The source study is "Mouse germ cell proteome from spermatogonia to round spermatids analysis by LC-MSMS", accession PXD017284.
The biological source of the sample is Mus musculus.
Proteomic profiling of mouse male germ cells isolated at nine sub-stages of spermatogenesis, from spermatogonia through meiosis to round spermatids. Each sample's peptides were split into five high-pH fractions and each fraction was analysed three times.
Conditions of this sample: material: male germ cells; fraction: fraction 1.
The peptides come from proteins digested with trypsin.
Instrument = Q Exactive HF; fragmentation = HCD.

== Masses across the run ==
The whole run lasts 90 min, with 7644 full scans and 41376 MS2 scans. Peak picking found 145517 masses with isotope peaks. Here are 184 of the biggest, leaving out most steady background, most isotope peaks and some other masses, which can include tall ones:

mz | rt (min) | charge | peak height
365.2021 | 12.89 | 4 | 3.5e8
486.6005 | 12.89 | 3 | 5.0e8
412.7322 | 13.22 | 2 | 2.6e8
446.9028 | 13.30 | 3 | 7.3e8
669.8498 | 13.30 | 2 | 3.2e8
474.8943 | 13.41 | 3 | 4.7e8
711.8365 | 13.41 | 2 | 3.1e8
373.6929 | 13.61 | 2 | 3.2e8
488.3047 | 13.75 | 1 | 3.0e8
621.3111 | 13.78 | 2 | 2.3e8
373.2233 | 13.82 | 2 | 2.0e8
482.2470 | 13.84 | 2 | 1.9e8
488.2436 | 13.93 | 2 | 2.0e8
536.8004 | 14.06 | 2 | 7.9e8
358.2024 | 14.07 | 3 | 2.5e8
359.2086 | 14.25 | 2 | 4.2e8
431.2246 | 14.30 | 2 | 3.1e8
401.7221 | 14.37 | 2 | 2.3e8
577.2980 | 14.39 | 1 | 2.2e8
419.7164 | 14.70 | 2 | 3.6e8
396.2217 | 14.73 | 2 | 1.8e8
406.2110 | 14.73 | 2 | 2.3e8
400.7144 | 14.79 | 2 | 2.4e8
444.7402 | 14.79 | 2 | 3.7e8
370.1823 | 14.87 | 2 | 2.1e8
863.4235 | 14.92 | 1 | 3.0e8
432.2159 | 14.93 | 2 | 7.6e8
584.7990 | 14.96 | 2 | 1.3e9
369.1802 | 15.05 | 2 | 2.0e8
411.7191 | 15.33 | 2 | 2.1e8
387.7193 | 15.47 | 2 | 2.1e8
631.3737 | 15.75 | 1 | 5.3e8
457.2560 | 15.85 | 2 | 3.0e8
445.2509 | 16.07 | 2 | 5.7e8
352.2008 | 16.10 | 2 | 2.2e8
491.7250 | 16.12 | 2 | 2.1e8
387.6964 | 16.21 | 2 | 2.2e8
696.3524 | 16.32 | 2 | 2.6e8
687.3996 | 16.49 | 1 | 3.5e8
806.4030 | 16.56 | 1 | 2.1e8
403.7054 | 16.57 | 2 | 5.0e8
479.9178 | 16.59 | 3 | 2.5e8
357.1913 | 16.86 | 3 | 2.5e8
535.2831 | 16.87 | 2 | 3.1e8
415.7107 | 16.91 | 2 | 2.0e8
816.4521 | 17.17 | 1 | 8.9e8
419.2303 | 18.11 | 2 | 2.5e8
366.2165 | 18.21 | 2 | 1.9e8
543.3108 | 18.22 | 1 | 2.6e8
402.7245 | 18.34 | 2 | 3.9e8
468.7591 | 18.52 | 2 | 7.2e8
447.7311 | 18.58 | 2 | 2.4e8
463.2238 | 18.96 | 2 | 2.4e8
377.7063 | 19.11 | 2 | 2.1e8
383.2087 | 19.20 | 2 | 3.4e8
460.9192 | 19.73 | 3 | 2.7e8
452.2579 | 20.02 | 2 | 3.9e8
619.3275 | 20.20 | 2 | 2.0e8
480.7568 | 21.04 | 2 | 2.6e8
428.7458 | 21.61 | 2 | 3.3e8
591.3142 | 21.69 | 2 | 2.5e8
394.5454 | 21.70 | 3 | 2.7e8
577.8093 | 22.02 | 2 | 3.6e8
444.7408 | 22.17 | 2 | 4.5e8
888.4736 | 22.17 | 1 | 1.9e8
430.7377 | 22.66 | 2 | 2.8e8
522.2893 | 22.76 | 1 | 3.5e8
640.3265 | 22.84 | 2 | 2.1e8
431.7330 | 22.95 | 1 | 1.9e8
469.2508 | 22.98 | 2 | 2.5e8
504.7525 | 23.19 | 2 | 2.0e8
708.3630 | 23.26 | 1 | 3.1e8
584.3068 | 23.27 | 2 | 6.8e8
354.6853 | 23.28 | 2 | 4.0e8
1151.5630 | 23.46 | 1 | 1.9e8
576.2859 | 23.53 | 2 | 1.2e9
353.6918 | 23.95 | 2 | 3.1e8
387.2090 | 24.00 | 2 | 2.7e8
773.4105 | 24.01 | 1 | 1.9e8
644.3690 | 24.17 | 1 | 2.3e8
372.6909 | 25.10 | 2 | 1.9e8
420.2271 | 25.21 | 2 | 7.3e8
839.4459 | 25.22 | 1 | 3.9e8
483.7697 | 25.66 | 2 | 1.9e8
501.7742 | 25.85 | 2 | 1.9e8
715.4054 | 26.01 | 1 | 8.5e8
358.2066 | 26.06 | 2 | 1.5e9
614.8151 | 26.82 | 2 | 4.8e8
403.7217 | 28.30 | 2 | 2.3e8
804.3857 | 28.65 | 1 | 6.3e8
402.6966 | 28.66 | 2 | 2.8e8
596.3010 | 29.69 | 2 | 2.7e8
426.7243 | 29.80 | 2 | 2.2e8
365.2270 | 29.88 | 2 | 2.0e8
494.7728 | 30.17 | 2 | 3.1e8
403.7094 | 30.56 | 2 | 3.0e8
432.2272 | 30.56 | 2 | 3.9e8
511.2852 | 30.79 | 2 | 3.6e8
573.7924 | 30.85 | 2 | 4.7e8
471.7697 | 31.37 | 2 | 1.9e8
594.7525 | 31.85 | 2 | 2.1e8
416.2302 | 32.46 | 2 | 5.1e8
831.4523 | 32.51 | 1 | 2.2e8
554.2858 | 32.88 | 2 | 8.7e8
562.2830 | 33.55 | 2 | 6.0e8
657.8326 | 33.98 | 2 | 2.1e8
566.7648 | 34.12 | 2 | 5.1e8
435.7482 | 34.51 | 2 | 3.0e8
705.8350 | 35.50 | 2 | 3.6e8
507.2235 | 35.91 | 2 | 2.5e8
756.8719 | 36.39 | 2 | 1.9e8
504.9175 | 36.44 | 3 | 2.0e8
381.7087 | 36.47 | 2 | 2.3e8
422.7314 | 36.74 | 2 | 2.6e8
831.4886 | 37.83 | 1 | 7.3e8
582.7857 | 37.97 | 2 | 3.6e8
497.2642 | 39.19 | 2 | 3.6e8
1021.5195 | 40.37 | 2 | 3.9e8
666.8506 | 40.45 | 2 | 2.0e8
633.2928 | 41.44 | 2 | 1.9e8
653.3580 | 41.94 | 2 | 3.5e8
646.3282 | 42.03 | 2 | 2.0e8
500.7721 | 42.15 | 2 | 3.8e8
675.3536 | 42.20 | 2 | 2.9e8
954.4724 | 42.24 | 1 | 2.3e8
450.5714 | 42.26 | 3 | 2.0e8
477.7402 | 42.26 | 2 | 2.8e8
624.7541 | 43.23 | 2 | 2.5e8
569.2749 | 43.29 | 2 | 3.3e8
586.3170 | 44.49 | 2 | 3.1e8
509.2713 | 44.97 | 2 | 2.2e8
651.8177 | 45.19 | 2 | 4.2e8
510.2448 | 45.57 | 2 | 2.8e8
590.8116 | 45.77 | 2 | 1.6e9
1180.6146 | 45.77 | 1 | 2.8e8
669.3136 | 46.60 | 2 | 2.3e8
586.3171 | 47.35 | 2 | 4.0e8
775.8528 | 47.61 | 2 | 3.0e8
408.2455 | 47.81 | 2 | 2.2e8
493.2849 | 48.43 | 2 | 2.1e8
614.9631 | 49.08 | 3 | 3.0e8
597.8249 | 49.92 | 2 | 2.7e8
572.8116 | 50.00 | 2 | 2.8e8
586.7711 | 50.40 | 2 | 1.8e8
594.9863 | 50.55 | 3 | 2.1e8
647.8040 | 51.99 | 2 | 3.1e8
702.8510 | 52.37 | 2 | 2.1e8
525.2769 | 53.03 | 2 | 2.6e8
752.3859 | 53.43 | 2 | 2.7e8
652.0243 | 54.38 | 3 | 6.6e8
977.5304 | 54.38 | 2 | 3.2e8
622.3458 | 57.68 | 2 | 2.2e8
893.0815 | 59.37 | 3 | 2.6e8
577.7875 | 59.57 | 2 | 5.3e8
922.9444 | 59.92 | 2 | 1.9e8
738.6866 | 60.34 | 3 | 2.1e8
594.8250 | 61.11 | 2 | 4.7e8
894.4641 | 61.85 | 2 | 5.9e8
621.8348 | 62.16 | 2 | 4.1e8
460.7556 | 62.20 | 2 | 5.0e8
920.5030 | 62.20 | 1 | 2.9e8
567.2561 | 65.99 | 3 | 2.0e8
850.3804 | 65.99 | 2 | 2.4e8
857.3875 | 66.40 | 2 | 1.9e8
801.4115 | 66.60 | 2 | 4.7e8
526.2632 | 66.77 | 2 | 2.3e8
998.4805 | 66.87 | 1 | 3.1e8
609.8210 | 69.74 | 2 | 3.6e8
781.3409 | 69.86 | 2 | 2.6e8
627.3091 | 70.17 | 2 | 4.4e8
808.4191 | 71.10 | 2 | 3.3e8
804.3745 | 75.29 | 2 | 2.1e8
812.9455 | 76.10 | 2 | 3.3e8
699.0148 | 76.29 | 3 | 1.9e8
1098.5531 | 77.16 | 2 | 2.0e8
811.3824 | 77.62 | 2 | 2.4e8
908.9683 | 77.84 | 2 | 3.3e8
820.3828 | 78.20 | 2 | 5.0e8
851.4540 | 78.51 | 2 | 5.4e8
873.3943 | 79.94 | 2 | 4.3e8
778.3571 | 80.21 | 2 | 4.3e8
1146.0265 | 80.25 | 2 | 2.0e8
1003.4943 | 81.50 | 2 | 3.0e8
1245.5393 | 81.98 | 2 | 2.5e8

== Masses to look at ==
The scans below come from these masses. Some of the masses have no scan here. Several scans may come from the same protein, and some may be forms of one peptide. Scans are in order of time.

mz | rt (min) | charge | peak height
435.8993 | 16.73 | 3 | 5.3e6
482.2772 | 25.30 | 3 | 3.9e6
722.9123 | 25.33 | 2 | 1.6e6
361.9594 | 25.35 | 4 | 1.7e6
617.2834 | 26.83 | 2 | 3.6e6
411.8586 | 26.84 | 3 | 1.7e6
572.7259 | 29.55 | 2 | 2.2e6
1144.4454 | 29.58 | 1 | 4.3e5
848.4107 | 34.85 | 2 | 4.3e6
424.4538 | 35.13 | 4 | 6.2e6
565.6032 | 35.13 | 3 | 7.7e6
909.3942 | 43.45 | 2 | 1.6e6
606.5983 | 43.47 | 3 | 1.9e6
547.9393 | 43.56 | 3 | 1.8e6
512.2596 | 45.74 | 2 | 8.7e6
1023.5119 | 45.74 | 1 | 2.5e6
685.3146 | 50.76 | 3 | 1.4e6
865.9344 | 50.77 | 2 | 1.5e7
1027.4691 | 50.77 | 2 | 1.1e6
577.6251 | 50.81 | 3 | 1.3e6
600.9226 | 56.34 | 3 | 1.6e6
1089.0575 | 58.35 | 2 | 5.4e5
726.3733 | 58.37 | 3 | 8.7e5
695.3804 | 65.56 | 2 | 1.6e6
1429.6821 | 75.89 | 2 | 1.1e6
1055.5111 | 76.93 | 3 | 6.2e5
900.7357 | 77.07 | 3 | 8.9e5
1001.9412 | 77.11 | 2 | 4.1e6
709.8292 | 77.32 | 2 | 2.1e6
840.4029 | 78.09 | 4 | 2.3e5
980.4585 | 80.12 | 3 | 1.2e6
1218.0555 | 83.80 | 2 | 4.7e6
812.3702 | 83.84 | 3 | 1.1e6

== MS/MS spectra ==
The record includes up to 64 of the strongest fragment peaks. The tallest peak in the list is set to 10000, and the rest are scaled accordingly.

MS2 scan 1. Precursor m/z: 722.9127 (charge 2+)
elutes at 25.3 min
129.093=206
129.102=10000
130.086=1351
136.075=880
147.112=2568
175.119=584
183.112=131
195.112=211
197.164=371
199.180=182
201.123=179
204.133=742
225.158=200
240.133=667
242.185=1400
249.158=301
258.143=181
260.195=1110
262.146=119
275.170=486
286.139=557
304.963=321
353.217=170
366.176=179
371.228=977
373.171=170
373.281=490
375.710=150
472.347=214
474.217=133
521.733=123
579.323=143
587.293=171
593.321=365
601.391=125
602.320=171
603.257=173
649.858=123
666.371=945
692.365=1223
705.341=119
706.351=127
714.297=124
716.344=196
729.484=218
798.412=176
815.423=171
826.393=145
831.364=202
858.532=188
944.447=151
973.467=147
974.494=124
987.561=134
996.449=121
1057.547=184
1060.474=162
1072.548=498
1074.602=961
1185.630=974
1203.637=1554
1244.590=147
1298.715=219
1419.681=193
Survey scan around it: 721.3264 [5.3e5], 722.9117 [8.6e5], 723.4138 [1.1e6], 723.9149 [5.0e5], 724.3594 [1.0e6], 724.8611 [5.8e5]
First choice: LKESEEKEVLLK
Confidence: 0.99
Annotated peaks:
147.112,y1
260.195,y2
373.281,y3
472.347,y4
601.391,y5
729.484,y6
858.532,y7
987.561,y8
1074.602,y9
1203.637,y10
602.320,y10 2+
666.371,y11 2+
242.185,b2
371.228,b3
587.293,b5
716.344,b6
973.467,b8
1072.548,b9
1185.630,b10
593.321,b10 2+
1298.715,b11
649.858,b11 2+
129.102,y1-H2O
130.086,y1-NH3
225.158,b2-NH3
353.217,b3-H2O
240.133,internal KE-H2O
258.143,internal KE
474.217,internal KESE

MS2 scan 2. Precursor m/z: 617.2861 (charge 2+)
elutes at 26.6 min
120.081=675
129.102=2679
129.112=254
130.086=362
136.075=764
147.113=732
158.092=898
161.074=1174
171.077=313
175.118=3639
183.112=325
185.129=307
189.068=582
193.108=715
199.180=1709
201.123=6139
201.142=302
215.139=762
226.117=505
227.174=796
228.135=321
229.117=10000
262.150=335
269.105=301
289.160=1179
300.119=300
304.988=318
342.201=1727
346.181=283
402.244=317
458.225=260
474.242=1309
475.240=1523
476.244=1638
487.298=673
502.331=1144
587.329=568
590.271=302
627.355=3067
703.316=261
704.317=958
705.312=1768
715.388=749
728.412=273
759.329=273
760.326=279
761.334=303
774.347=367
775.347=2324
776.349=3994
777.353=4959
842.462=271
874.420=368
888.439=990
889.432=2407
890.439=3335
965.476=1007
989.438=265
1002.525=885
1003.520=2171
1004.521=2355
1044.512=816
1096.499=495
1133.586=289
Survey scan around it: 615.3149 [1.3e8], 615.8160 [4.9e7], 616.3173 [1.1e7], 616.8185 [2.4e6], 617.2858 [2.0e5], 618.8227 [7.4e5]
First choice: QVETAC(cam)APAMR
Confidence: 0.98
Annotated peaks:
175.118,y1
474.242,y4
705.312,y6
776.349,y7
228.135,b2
458.225,b4
760.326,b7
158.092,y1-NH3
759.329,y7-NH3
129.112,immonium R

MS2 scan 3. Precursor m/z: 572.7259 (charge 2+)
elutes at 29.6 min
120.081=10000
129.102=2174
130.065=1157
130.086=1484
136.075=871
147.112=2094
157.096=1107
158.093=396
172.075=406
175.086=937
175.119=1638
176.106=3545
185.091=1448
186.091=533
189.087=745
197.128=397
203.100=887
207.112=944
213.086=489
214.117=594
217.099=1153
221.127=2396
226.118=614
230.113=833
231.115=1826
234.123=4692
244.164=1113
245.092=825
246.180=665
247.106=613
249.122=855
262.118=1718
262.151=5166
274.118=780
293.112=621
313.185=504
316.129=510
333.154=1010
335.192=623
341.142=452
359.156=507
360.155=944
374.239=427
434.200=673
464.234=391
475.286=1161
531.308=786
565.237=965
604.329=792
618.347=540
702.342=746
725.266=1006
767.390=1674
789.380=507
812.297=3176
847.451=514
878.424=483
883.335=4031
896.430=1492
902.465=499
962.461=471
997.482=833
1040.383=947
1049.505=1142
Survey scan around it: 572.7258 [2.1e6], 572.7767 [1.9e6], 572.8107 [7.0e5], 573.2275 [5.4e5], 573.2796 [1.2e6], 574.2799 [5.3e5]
First choice: NFASC(cam)MGDSR
Confidence: 0.99
Annotated peaks:
175.119,y1
262.151,y2
434.200,y4
565.237,y5
725.266,y6
812.297,y7
883.335,y8
262.118,b2
333.154,b3
158.093,y1-NH3
360.155,y3-NH3
274.118,y5-H2O 2+
245.092,b2-NH3
316.129,b3-NH3
234.123,a2
120.081,immonium F

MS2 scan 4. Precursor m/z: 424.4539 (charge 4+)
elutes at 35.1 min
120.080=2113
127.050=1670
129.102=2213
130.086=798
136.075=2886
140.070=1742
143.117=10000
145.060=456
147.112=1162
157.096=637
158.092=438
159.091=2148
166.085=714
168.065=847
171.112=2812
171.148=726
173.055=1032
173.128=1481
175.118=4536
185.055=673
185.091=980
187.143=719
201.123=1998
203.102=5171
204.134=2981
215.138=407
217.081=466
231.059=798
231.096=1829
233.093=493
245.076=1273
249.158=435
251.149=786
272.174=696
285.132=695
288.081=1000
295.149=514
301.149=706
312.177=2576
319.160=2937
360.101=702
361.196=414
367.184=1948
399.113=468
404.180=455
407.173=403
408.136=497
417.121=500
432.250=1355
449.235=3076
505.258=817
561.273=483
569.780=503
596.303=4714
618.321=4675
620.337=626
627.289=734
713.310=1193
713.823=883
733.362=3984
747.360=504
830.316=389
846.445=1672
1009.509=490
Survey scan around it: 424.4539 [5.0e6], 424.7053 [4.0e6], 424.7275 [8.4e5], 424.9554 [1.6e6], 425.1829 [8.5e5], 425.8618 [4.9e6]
First choice: AVVGDDEYLHFHHR
Confidence: 0.99
Annotated peaks:
175.118,y1
312.177,y2
449.235,y3
596.303,y4
733.362,y5
367.184,y5 2+
846.445,y6
1009.509,y7
505.258,y7 2+
569.780,y8 2+
627.289,y9 2+
713.310,y11 2+
171.112,b2
158.092,y1-NH3
295.149,y2-NH3
143.117,a2
129.102,internal VG-CO
145.060,internal GD-CO
157.096,internal VG
173.055,internal GD
217.081,internal DE-CO
231.059,internal DD
245.076,internal DE
251.149,internal LH
285.132,internal HF
288.081,internal GDD
360.101,internal DDE
408.136,internal DEY
417.121,internal GDDE
120.080,immonium F
136.075,immonium Y

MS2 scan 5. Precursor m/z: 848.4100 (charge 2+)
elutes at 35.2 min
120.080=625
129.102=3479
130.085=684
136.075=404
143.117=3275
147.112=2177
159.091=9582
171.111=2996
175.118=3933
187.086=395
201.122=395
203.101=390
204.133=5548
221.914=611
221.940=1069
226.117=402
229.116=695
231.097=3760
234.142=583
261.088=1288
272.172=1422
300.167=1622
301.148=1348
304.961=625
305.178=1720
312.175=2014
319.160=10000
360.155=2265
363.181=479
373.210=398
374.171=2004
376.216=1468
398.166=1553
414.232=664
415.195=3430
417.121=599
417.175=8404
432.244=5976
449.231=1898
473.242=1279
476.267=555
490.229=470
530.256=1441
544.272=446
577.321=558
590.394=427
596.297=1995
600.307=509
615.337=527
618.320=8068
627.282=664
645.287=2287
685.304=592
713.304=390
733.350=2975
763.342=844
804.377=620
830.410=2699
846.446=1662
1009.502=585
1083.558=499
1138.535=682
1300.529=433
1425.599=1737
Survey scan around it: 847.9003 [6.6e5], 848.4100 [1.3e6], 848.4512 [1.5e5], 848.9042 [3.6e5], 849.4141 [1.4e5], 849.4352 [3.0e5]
First choice: AVVGDDEYLHFHHR selected as M+1
Confidence: 0.90
Annotated peaks:
175.118,y1
312.175,y2
449.231,y3
596.297,y4
733.350,y5
846.446,y6
1009.502,y7
1138.535,y8
627.282,y9 2+
1425.599,y11
713.304,y11 2+
171.111,b2
143.117,a2
120.080,immonium F
136.075,immonium Y

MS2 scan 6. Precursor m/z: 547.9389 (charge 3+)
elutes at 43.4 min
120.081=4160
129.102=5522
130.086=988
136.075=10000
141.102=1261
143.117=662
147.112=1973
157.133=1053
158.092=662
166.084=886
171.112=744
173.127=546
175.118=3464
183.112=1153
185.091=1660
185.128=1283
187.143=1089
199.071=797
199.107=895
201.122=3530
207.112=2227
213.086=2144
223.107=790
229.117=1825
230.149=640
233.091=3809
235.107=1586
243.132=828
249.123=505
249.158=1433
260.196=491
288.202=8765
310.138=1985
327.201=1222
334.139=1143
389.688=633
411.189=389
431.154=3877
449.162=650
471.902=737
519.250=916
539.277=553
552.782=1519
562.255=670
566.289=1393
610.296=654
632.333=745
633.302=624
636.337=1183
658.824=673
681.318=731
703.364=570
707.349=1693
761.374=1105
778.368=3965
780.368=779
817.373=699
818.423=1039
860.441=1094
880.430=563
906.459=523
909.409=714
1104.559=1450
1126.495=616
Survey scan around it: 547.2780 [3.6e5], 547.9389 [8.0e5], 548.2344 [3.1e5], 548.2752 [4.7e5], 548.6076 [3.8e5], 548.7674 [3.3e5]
First choice: IDPPDPTKPDYDIR
Confidence: 0.99
Annotated peaks:
175.118,y1
288.202,y2
566.289,y4
681.318,y5
778.368,y6
389.688,y6 2+
906.459,y7
1104.559,y9
552.782,y9 2+
610.296,y10 2+
658.824,y11 2+
707.349,y12 2+
471.902,y12 3+
229.117,b2
158.092,y1-NH3
201.122,a2
171.112,internal PT-CO
185.091,internal DP-CO
199.107,internal PT
213.086,internal DP
230.149,internal TK
310.138,internal DPP
327.201,internal PTK
539.277,internal PDPTK
136.075,immonium Y

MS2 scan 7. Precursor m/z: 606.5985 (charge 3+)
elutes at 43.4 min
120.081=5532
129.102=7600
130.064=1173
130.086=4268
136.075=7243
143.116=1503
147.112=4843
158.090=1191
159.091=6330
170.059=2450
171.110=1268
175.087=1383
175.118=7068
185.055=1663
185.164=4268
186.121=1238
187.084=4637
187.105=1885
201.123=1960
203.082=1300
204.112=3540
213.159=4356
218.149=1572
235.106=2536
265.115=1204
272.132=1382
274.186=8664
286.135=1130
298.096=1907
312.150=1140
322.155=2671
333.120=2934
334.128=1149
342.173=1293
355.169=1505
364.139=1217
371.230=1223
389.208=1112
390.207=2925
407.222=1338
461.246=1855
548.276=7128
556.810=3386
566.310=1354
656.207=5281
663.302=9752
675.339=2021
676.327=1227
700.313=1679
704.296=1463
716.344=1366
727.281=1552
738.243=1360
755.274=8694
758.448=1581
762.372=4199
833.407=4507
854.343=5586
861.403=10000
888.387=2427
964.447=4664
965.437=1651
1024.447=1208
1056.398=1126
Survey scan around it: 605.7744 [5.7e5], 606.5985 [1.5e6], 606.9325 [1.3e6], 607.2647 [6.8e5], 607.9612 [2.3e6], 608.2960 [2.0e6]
First choice: C(cam)HEDNVVMAVDSATNR
Confidence: 0.99
Annotated peaks:
175.118,y1
390.207,y3
461.246,y4
548.276,y5
663.302,y6
762.372,y7
833.407,y8
964.447,y9
298.096,b2
656.207,b5
755.274,b6
854.343,b7
158.090,y1-NH3
272.132,y2-NH3
738.243,b6-NH3
727.281,a6

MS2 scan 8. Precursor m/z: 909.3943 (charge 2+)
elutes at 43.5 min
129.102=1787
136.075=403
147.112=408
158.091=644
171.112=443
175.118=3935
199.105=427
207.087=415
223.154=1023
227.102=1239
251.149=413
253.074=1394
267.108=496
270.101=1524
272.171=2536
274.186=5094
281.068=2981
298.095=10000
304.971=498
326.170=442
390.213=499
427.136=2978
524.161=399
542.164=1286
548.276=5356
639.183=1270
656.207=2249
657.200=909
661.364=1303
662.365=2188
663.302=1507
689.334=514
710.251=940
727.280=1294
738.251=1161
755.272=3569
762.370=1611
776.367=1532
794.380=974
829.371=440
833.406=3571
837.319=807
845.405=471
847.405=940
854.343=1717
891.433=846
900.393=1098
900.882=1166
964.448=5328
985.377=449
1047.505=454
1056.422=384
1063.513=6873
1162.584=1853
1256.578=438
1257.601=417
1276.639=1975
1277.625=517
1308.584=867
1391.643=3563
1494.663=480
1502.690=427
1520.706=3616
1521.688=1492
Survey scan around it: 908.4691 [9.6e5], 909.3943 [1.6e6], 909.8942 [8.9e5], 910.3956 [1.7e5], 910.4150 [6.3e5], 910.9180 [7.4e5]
The same neutral mass as scan 7, in a different charge state and at about the same time. Recurring here: that scan's b6, b7, y1, y5, y6, y7, y8 and y9.
First choice: C(cam)HEDNVVMAVDSATNR
Confidence: 0.99
Annotated peaks:
175.118,y1
548.276,y5
663.302,y6
762.370,y7
833.406,y8
964.448,y9
1063.513,y10
1162.584,y11
1276.639,y12
1391.643,y13
1520.706,y14
829.371,y15 2+
298.095,b2
427.136,b3
542.164,b4
656.207,b5
755.272,b6
854.343,b7
985.377,b8
1056.422,b9
158.091,y1-NH3
1502.690,y14-H2O
639.183,b5-NH3
738.251,b6-NH3
837.319,b7-NH3
270.101,a2
727.280,a6
900.393,prec-H2O 2+
900.882,prec-NH3 2+
171.112,internal AV
267.108,internal HE

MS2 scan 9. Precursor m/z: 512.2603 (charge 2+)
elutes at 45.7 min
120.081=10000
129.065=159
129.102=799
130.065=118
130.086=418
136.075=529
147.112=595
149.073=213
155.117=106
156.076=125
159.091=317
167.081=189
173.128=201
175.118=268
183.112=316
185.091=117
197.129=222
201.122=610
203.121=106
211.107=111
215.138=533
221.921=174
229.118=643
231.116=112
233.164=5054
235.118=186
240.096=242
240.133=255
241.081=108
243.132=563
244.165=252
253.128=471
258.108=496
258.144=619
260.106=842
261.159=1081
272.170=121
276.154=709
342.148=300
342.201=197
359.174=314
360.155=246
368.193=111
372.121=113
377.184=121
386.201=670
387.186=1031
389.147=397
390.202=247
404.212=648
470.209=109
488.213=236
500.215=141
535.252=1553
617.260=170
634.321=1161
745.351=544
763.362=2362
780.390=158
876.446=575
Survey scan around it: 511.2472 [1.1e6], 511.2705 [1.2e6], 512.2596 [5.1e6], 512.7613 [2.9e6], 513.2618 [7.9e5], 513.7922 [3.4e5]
First choice: FLEVMQEK
Confidence: 0.99
Annotated peaks:
147.112,y1
276.154,y2
404.212,y3
535.252,y4
634.321,y5
763.362,y6
876.446,y7
261.159,b2
390.202,b3
129.102,y1-H2O
130.086,y1-NH3
258.144,y2-H2O
386.201,y3-H2O
387.186,y3-NH3
745.351,y6-H2O
233.164,a2
201.122,internal EV-CO
203.121,internal VM-CO
211.107,internal EV-H2O
215.138,internal LE-CO
229.118,internal EV
231.116,internal VM
240.096,internal QE-H2O
243.132,internal LE
258.108,internal QE
260.106,internal MQ
342.148,internal EVM-H2O
342.201,internal LEV
359.174,internal VMQ
360.155,internal EVM
389.147,internal MQE
488.213,internal EVMQ
120.081,immonium F

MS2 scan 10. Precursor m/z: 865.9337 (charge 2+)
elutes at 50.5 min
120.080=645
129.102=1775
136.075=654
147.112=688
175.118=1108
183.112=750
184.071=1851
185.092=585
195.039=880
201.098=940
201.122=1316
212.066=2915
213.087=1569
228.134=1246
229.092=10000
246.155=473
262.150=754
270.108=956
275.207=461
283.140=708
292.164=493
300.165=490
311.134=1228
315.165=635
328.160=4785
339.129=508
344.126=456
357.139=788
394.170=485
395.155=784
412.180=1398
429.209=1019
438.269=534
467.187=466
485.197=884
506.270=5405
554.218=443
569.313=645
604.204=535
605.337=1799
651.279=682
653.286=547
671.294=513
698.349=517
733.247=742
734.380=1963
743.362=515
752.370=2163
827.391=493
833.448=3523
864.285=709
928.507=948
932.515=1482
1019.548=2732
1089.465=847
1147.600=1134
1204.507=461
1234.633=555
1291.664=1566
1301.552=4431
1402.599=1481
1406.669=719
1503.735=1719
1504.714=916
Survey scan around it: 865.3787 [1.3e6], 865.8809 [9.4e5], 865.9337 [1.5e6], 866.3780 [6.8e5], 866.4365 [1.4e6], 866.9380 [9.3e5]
First choice: INPDGSQSVVEVPYAR
Confidence: 0.99
Annotated peaks:
175.118,y1
246.155,y2
506.270,y4
605.337,y5
734.380,y6
833.448,y7
932.515,y8
1019.548,y9
1147.600,y10
1234.633,y11
1291.664,y12
1406.669,y13
1503.735,y14
752.370,y14 2+
228.134,b2
743.362,y14-H2O 2+
270.108,internal PDG
315.165,internal QSV
357.139,internal PDGS
485.197,internal PDGSQ
136.075,immonium Y

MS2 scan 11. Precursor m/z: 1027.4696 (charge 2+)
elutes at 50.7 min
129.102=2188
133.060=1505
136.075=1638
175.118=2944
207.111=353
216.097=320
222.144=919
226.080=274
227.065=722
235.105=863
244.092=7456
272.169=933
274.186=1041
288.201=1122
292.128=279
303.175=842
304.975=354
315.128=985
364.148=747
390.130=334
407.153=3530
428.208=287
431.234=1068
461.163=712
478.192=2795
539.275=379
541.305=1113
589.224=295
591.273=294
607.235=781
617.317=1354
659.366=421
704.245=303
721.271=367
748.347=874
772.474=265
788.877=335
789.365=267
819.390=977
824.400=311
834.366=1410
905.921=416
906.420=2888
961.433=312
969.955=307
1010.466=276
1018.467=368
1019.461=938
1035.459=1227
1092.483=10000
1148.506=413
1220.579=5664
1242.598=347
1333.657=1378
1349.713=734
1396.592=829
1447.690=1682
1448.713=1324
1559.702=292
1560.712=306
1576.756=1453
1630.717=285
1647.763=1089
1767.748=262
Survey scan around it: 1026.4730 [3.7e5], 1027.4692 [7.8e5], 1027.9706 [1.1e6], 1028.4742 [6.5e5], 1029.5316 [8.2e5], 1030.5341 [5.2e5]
First choice: DQYAENLKGESAMWQQR
Confidence: 0.99
Annotated peaks:
175.118,y1
303.175,y2
431.234,y3
617.317,y4
748.347,y5
819.390,y6
906.420,y7
1035.459,y8
1092.483,y9
1220.579,y10
1333.657,y11
1447.690,y12
1576.756,y13
788.877,y13 2+
1647.763,y14
824.400,y14 2+
905.921,y15 2+
969.955,y16 2+
244.092,b2
407.153,b3
478.192,b4
607.235,b5
721.271,b6
834.366,b7
1019.461,b9
1148.506,b10
1559.702,y13-NH3
961.433,y16-NH3 2+
226.080,b2-H2O
227.065,b2-NH3
390.130,b3-NH3
461.163,b4-NH3
589.224,b5-H2O
704.245,b6-NH3
216.097,a2
1018.467,prec-H2O 2+
207.111,internal YA-CO
235.105,internal YA
292.128,internal QY
315.128,internal AEN
364.148,internal YAE
428.208,internal AENL
136.075,immonium Y
1560.712,y13-NH3 isotope

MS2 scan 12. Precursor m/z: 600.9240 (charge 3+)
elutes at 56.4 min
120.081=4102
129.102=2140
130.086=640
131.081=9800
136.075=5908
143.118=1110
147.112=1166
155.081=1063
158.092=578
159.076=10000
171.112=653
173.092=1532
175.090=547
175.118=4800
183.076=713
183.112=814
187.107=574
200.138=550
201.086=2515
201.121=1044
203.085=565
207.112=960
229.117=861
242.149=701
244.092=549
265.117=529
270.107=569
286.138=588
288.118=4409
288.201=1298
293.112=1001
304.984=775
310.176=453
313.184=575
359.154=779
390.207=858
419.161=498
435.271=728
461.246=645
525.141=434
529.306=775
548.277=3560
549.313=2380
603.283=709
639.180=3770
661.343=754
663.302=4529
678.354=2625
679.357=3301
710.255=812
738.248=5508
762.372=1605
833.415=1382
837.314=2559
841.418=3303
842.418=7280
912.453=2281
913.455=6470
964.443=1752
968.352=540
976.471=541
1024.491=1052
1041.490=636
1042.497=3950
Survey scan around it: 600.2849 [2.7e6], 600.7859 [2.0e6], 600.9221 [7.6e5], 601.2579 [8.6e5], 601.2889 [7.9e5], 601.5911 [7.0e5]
Compared with scan 7, the neutral mass is about 17.02 Da lighter. The peaks in common include that scan's y1, y3, y4, y5, y6, y7, y8 and y9. Shifted by that mass: that scan's b5 to 639.180, b6 to 738.248, b7 to 837.314.
First choice: C(pyrocam)HEDNVVMAVDSATNR
Confidence: 0.70
Annotated peaks:
175.118,y1
390.207,y3
461.246,y4
548.277,y5
663.302,y6
762.372,y7
833.415,y8
964.443,y9
525.141,b4
639.180,b5
738.248,b6
837.314,b7
419.161,b7 2+
968.352,b8
158.092,y1-NH3
710.255,a6
286.138,internal AVD
313.184,internal NVV

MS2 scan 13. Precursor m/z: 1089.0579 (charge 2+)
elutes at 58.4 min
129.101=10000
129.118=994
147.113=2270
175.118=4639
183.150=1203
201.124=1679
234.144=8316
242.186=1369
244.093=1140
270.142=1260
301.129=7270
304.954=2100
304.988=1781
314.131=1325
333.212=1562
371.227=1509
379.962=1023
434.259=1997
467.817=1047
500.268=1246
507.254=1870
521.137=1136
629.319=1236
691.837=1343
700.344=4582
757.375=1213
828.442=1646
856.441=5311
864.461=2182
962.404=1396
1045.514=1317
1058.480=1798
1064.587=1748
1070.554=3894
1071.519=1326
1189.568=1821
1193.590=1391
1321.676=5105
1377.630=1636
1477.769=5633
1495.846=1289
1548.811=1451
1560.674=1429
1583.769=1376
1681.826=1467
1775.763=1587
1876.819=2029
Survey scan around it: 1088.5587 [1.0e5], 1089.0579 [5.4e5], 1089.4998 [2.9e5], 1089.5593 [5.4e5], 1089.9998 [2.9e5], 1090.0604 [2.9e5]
First choice: KLEEEAGVQESLSLTETVSK
Confidence: 0.99
Annotated peaks:
147.113,y1
234.144,y2
333.212,y3
434.259,y4
864.461,y8
1064.587,y10
1321.676,y12
1477.769,y14
1548.811,y15
242.186,b2
371.227,b3
500.268,b4
629.319,b5
700.344,b6
757.375,b7
856.441,b8
129.101,y1-H2O
691.837,b13-H2O 2+
828.442,a8
201.124,internal SL

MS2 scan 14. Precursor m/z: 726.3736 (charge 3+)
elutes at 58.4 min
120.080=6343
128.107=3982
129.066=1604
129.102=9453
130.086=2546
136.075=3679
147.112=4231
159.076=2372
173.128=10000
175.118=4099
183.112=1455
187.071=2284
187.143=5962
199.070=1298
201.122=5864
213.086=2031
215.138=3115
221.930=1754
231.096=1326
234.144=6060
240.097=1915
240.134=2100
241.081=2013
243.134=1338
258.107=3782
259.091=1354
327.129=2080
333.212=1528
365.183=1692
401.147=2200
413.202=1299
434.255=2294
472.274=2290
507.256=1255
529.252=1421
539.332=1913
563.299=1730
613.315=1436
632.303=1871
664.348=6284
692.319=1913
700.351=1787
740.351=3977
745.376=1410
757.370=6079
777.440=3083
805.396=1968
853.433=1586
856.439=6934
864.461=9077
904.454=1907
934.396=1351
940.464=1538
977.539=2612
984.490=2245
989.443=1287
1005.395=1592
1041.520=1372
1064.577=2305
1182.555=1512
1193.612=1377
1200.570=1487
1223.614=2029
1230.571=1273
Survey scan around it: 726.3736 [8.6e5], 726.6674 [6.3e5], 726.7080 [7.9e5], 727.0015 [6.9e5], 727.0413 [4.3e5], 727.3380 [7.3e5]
The same neutral mass as scan 13, at another charge and at about the same time. Recurring here: scan 13's b7, b8, y1, y2, y3, y4, y8 and y10.
First choice: KLEEEAGVQESLSLTETVSK
Confidence: 0.99
Annotated peaks:
147.112,y1
234.144,y2
333.212,y3
434.255,y4
563.299,y5
664.348,y6
777.440,y7
864.461,y8
977.539,y9
1064.577,y10
1193.612,y11
700.351,b6
757.370,b7
856.439,b8
984.490,b9
1200.570,b11
129.102,y1-H2O
130.086,y1-NH3
740.351,b7-NH3
1182.555,b11-H2O
240.097,internal EAG-H2O
258.107,internal EAG

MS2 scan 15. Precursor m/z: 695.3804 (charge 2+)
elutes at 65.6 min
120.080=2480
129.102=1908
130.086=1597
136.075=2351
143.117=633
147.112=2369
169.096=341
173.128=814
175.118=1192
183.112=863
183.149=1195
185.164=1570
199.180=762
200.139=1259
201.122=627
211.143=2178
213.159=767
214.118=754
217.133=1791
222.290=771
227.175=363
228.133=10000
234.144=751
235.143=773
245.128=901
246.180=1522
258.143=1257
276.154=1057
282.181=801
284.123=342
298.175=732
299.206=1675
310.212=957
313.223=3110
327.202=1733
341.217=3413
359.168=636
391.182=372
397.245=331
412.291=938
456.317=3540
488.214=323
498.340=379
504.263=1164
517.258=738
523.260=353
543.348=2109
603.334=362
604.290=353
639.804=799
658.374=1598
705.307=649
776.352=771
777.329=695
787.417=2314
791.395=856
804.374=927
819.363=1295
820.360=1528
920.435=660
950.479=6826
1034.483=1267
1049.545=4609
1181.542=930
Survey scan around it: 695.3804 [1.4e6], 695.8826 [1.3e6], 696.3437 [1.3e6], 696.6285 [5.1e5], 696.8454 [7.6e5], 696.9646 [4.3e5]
First choice: GGLIVYEDSPLVK
Confidence: 0.99
Annotated peaks:
147.112,y1
246.180,y2
456.317,y4
543.348,y5
658.374,y6
787.417,y7
950.479,y8
1049.545,y9
228.133,b3
341.217,b4
129.102,y1-H2O
130.086,y1-NH3
200.139,a3
313.223,a4
183.149,internal PL-CO
185.164,internal IV-CO
199.180,internal LI-CO
211.143,internal PL
213.159,internal IV
227.175,internal LI
298.175,internal SPL
310.212,internal PLV
397.245,internal SPLV
136.075,immonium Y

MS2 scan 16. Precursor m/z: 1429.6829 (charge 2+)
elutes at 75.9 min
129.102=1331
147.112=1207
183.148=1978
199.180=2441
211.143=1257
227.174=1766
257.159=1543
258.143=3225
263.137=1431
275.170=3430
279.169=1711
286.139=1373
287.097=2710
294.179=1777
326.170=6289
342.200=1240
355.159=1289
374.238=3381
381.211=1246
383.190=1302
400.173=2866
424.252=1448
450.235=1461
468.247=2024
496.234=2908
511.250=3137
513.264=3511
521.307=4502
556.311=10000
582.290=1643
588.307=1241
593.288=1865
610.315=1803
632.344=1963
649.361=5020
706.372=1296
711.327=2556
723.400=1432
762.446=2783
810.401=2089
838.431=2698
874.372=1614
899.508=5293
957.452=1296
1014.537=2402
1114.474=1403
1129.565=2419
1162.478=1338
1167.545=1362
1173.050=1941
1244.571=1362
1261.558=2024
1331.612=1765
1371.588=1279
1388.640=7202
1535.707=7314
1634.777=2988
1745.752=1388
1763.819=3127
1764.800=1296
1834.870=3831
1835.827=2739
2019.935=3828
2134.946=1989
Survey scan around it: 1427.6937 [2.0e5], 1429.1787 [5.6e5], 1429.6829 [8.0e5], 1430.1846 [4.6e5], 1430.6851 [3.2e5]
First choice: LLDGNPLDGQAEVFGSDDDHIQFVQK selected as M+1
Confidence: 0.99
Annotated peaks:
147.112,y1
275.170,y2
374.238,y3
521.307,y4
649.361,y5
762.446,y6
899.508,y7
1014.537,y8
1129.565,y9
1244.571,y10
1331.612,y11
1388.640,y12
1535.707,y13
1634.777,y14
1763.819,y15
1834.870,y16
2019.935,y18
2134.946,y19
1173.050,y21 2+
227.174,b2
342.200,b3
513.264,b5
610.315,b6
723.400,b7
838.431,b8
129.102,y1-H2O
257.159,y2-H2O
258.143,y2-NH3
632.344,y5-NH3
381.211,b4-H2O
496.234,b5-NH3
593.288,b6-NH3
706.372,b7-NH3
199.180,a2
183.148,internal PL-CO
211.143,internal PL
286.139,internal LDG
287.097,internal DGN
326.170,internal PLD
383.190,internal PLDG
511.250,internal PLDGQ
582.290,internal PLDGQA

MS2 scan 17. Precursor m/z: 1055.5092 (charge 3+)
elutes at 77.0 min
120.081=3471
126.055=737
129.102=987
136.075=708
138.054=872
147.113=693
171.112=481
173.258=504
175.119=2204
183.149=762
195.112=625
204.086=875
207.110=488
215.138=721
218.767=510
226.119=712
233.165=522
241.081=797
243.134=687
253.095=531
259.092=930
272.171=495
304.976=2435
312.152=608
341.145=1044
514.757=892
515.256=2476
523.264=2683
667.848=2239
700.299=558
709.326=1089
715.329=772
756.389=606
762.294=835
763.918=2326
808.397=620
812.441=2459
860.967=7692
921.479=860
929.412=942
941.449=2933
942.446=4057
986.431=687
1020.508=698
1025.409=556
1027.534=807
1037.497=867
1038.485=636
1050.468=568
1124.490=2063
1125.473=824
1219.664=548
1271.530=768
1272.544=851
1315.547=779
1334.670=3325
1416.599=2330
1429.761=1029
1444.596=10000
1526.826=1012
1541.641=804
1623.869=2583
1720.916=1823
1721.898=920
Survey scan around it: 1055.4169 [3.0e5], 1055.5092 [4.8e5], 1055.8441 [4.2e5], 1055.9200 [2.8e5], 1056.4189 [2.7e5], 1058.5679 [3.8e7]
First choice: RGGGGSGGGGTQGAEEEPPPPLQAVLVADSFNR
Confidence: 0.90
Annotated peaks:
175.119,y1
523.264,y4
709.326,y6
808.397,y7
921.479,y8
1219.664,y11
1429.761,y13
1526.826,y14
763.918,y14 2+
1623.869,y15
812.441,y15 2+
1720.916,y16
860.967,y16 2+
700.299,b10
929.412,b12
986.431,b13
1315.547,b16
1444.596,b17
1541.641,b18
1037.497,b23 2+
1416.599,a17
171.112,internal AV
195.112,internal PP
241.081,internal EE-H2O
259.092,internal EE
120.081,immonium F

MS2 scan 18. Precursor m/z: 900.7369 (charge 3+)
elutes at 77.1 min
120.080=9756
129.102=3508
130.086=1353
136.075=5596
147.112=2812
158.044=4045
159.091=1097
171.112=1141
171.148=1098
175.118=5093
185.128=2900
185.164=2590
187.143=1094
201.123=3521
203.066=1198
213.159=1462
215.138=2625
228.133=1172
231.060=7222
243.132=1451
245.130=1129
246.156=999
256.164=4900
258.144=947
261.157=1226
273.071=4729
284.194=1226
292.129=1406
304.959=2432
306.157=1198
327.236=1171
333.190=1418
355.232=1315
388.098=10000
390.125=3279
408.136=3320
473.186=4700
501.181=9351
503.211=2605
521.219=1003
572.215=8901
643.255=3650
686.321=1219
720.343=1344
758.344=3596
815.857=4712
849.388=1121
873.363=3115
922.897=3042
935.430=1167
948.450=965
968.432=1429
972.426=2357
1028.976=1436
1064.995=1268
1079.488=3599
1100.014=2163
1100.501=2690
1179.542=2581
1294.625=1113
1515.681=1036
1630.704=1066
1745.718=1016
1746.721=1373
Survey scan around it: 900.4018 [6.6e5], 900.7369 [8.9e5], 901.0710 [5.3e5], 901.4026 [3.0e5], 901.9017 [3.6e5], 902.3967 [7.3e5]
First choice: YQAEINDLENLGEMGSGTC(cam)GQVWK selected as M+1
Confidence: 0.60
Annotated peaks:
147.112,y1
333.190,y2
935.430,y8
1079.488,y10
292.129,b2
129.102,y1-H2O
130.086,y1-NH3
136.075,immonium Y
159.091,immonium W

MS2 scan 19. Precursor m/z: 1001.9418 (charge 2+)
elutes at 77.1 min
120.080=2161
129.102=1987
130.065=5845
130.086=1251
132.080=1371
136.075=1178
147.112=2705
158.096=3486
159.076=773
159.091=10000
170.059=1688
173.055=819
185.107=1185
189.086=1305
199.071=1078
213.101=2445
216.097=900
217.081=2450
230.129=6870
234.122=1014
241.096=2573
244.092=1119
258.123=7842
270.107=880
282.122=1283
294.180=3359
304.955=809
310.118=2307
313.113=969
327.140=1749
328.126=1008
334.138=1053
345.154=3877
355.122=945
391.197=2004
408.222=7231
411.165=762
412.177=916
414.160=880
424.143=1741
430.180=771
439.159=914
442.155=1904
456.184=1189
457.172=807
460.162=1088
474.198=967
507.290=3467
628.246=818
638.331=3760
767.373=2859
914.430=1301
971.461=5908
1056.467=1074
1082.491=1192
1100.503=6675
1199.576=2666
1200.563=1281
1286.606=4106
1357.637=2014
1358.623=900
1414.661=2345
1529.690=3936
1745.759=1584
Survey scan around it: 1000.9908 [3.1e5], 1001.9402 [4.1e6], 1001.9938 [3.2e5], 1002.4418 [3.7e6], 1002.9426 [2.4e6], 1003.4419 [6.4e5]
First choice: WASEN(deam)GASVEGFEMVNFK
Confidence: 0.99
Annotated peaks:
147.112,y1
294.180,y2
408.222,y3
507.290,y4
638.331,y5
767.373,y6
971.461,y8
1100.503,y9
1199.576,y10
1286.606,y11
1357.637,y12
1414.661,y13
1529.690,y14
1745.759,y16
258.123,b2
345.154,b3
474.198,b4
129.102,y1-H2O
130.086,y1-NH3
391.197,y3-NH3
1082.491,y9-H2O
327.140,b3-H2O
456.184,b4-H2O
230.129,a2
159.076,internal AS
173.055,internal N(deam)G
189.086,internal SE-CO
199.071,internal SE-H2O
216.097,internal GAS
217.081,internal SE
244.092,internal N(deam)GA
334.138,internal EGF
120.080,immonium F
159.091,immonium W

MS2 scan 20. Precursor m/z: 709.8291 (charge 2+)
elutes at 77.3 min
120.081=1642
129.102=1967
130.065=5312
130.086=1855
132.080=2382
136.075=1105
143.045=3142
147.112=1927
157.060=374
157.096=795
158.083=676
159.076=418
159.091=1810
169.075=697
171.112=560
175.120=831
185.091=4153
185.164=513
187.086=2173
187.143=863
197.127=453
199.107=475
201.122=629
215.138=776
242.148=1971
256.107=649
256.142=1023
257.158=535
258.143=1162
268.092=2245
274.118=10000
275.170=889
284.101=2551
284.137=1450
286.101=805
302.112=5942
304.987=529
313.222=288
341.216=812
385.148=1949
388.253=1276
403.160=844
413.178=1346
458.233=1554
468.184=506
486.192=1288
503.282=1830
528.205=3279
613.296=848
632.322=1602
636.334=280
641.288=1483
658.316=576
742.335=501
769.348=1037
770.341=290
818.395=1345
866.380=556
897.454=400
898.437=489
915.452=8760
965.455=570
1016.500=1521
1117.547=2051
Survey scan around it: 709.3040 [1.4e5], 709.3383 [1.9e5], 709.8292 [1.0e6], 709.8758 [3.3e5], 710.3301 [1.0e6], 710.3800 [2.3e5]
First choice: DWTTPWEDLQK
Confidence: 0.99
Annotated peaks:
147.112,y1
275.170,y2
388.253,y3
503.282,y4
632.322,y5
818.395,y6
915.452,y7
458.233,y7 2+
1016.500,y8
1117.547,y9
302.112,b2
403.160,b3
129.102,y1-H2O
130.086,y1-NH3
257.158,y2-H2O
258.143,y2-NH3
284.101,b2-H2O
385.148,b3-H2O
486.192,b4-H2O
274.118,a2
171.112,internal TP-CO
199.107,internal TP
242.148,internal LQ
256.142,internal PW-CO
284.137,internal PW
413.178,internal PWE
528.205,internal PWED
641.288,internal PWEDL
769.348,internal PWEDLQ
159.091,immonium W

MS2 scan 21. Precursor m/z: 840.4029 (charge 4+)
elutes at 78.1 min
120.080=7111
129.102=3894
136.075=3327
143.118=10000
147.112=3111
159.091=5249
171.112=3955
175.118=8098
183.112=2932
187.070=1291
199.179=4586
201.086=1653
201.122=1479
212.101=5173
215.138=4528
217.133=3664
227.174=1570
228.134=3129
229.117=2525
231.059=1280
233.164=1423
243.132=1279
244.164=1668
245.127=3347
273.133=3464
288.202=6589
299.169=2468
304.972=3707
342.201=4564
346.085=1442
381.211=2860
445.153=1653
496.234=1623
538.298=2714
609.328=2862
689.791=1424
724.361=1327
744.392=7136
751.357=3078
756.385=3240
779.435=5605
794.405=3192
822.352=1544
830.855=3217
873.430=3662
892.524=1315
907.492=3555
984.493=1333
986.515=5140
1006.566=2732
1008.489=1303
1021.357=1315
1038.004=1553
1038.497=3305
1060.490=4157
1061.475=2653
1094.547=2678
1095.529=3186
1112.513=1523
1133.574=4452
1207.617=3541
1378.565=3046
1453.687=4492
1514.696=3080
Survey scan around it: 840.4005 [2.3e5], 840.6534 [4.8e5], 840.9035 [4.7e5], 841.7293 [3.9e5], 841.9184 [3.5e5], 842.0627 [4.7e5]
First choice: no confident match

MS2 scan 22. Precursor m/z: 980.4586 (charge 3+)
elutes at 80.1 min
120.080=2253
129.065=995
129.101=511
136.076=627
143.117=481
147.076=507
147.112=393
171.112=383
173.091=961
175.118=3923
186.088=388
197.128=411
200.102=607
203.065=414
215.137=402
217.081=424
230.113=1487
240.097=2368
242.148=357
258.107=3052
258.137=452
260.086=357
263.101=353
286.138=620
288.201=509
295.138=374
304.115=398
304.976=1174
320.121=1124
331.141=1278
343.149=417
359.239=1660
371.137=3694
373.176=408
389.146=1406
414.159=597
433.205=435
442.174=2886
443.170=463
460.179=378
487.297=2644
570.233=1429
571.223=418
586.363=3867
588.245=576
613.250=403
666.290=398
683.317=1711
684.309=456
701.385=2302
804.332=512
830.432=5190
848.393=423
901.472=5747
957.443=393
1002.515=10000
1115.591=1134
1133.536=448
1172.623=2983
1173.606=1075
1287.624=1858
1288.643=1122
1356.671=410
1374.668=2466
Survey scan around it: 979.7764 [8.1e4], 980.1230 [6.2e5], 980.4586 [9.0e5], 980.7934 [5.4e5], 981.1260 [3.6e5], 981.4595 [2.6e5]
First choice: EQMAQLFDGLSDTQSDGLTAEDVQALR selected as M+1
Confidence: 0.99
Annotated peaks:
175.118,y1
288.201,y2
359.239,y3
487.297,y4
586.363,y5
701.385,y6
830.432,y7
901.472,y8
1002.515,y9
1115.591,y10
1172.623,y11
1374.668,y13
258.107,b2
389.146,b3
460.179,b4
588.245,b5
848.393,b7
1133.536,b10
1356.671,y13-H2O
240.097,b2-H2O
371.137,b3-H2O
442.174,b4-H2O
570.233,b5-H2O
571.223,b5-NH3
683.317,b6-H2O
230.113,a2
143.117,internal GL-CO
171.112,internal GL
173.091,internal TA
197.128,internal LT-H2O
200.102,internal AQ
203.065,internal SD
215.137,internal LT
217.081,internal DT
242.148,internal QL
260.086,internal SDG
263.101,internal FD
286.138,internal DGL
320.121,internal FDG
331.141,internal QMA
433.205,internal LFDG
120.080,immonium F

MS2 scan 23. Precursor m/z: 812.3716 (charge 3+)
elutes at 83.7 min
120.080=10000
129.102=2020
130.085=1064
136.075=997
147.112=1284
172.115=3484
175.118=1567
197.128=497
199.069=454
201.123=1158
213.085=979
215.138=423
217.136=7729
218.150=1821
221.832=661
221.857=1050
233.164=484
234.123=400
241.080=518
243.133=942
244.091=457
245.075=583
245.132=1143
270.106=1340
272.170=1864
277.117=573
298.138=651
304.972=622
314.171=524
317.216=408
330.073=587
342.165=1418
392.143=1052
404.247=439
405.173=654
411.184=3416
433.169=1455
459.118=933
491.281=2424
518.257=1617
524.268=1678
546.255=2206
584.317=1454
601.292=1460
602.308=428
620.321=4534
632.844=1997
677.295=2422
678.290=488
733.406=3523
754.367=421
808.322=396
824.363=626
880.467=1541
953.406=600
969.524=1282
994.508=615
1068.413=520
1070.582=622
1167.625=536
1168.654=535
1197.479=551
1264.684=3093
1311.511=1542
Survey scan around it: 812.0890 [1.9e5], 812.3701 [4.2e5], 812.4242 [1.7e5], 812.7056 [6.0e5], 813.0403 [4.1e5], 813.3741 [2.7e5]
First choice: MIPN(deam)GYLMFEDENFIESSVAK
Confidence: 0.90
Annotated peaks:
147.112,y1
218.150,y2
317.216,y3
404.247,y4
491.281,y5
620.321,y6
733.406,y7
880.467,y8
994.508,y9
245.132,b2
677.295,b6
129.102,y1-H2O
130.085,y1-NH3
201.123,y2-NH3
602.308,y6-H2O
217.136,a2
213.085,internal PN(deam)
215.138,internal IE-CO
243.133,internal IE
244.091,internal EN
245.075,internal ED
270.106,internal PN(deam)G
277.117,internal FE
392.143,internal FED
433.169,internal PN(deam)GY
546.255,internal PN(deam)GYL
120.080,immonium F
136.075,immonium Y

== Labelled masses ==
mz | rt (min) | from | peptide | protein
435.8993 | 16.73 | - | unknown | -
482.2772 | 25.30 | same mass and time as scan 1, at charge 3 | LKESEEKEVLLK | Ppp4r3a
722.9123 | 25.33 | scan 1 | LKESEEKEVLLK | Ppp4r3a
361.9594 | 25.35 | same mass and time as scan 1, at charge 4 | LKESEEKEVLLK | Ppp4r3a
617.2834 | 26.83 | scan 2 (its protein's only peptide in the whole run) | QVETAC(cam)APAMR | Chst7 (rests on one peptide)
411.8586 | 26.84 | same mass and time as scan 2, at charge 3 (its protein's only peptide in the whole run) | QVETAC(cam)APAMR | Chst7 (rests on one peptide)
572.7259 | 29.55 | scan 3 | NFASC(cam)MGDSR | Ivns1abp
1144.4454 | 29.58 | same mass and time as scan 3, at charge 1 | NFASC(cam)MGDSR | Ivns1abp
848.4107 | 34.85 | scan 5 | AVVGDDEYLHFHHR selected as M+1 | Lgals7
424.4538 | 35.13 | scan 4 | AVVGDDEYLHFHHR | Lgals7
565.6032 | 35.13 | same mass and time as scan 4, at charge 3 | AVVGDDEYLHFHHR | Lgals7
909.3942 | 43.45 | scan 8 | C(cam)HEDNVVMAVDSATNR | Eif2b5
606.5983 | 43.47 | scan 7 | C(cam)HEDNVVMAVDSATNR | Eif2b5
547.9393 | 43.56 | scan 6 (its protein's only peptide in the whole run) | IDPPDPTKPDYDIR | Map2k7 (rests on one peptide)
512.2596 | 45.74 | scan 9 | FLEVMQEK | Golga2
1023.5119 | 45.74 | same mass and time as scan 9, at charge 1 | FLEVMQEK | Golga2
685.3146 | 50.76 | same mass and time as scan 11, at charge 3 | DQYAENLKGESAMWQQR | Golga2
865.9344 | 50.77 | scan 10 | INPDGSQSVVEVPYAR | Cnpy2
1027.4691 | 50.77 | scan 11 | DQYAENLKGESAMWQQR | Golga2
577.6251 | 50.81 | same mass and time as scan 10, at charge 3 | INPDGSQSVVEVPYAR | Cnpy2
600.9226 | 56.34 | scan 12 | C(pyrocam)HEDNVVMAVDSATNR (uncertain) | Eif2b5, if the peptide is right
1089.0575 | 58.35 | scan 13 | KLEEEAGVQESLSLTETVSK | Setd3
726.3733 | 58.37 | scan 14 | KLEEEAGVQESLSLTETVSK | Setd3
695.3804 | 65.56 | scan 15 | GGLIVYEDSPLVK | Vwa8
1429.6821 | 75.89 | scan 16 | LLDGNPLDGQAEVFGSDDDHIQFVQK selected as M+1 | Ivns1abp
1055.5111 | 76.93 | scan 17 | RGGGGSGGGGTQGAEEEPPPPLQAVLVADSFNR | Eif2b5
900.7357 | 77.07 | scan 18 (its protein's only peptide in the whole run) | YQAEINDLENLGEMGSGTC(cam)GQVWK selected as M+1 (uncertain) | Map2k7, if the peptide is right (rests on one peptide)
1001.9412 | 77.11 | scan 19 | WASEN(deam)GASVEGFEMVNFK | Setd3
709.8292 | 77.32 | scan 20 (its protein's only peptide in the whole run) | DWTTPWEDLQK | Angel2 (rests on one peptide)
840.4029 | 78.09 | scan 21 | unknown | -
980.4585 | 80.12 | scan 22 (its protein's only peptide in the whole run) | EQMAQLFDGLSDTQSDGLTAEDVQALR selected as M+1 | Spag1 (rests on one peptide)
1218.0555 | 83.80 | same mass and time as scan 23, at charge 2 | MIPN(deam)GYLMFEDENFIESSVAK | Ivns1abp
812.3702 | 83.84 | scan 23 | MIPN(deam)GYLMFEDENFIESSVAK | Ivns1abp

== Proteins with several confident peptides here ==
- Scans 3, 16 and 23: 3 peptides of Influenza virus NS1A-binding protein homolog (Ivns1abp, Q920Q8). These scans cover residues 1-21, 139-148 and 231-256 of its 642 residues.
- Scans 7, 8 and 17: 2 peptides of Translation initiation factor eIF2B subunit epsilon (Eif2b5, Q8CHW4). These scans cover residues 18-50 and 192-207 of its 717 residues. Scan 12 may belong here too.
- Scans 9 and 11: 2 peptides of Golgin subfamily A member 2 (Golga2, Q921M4). These scans cover residues 394-410 and 809-816 of its 999 residues.
- Scans 13, 14 and 19: 2 peptides of Actin-histidine N-methyltransferase (Setd3, Q91WC0). These scans cover residues 85-102 and 525-544 of its 594 residues.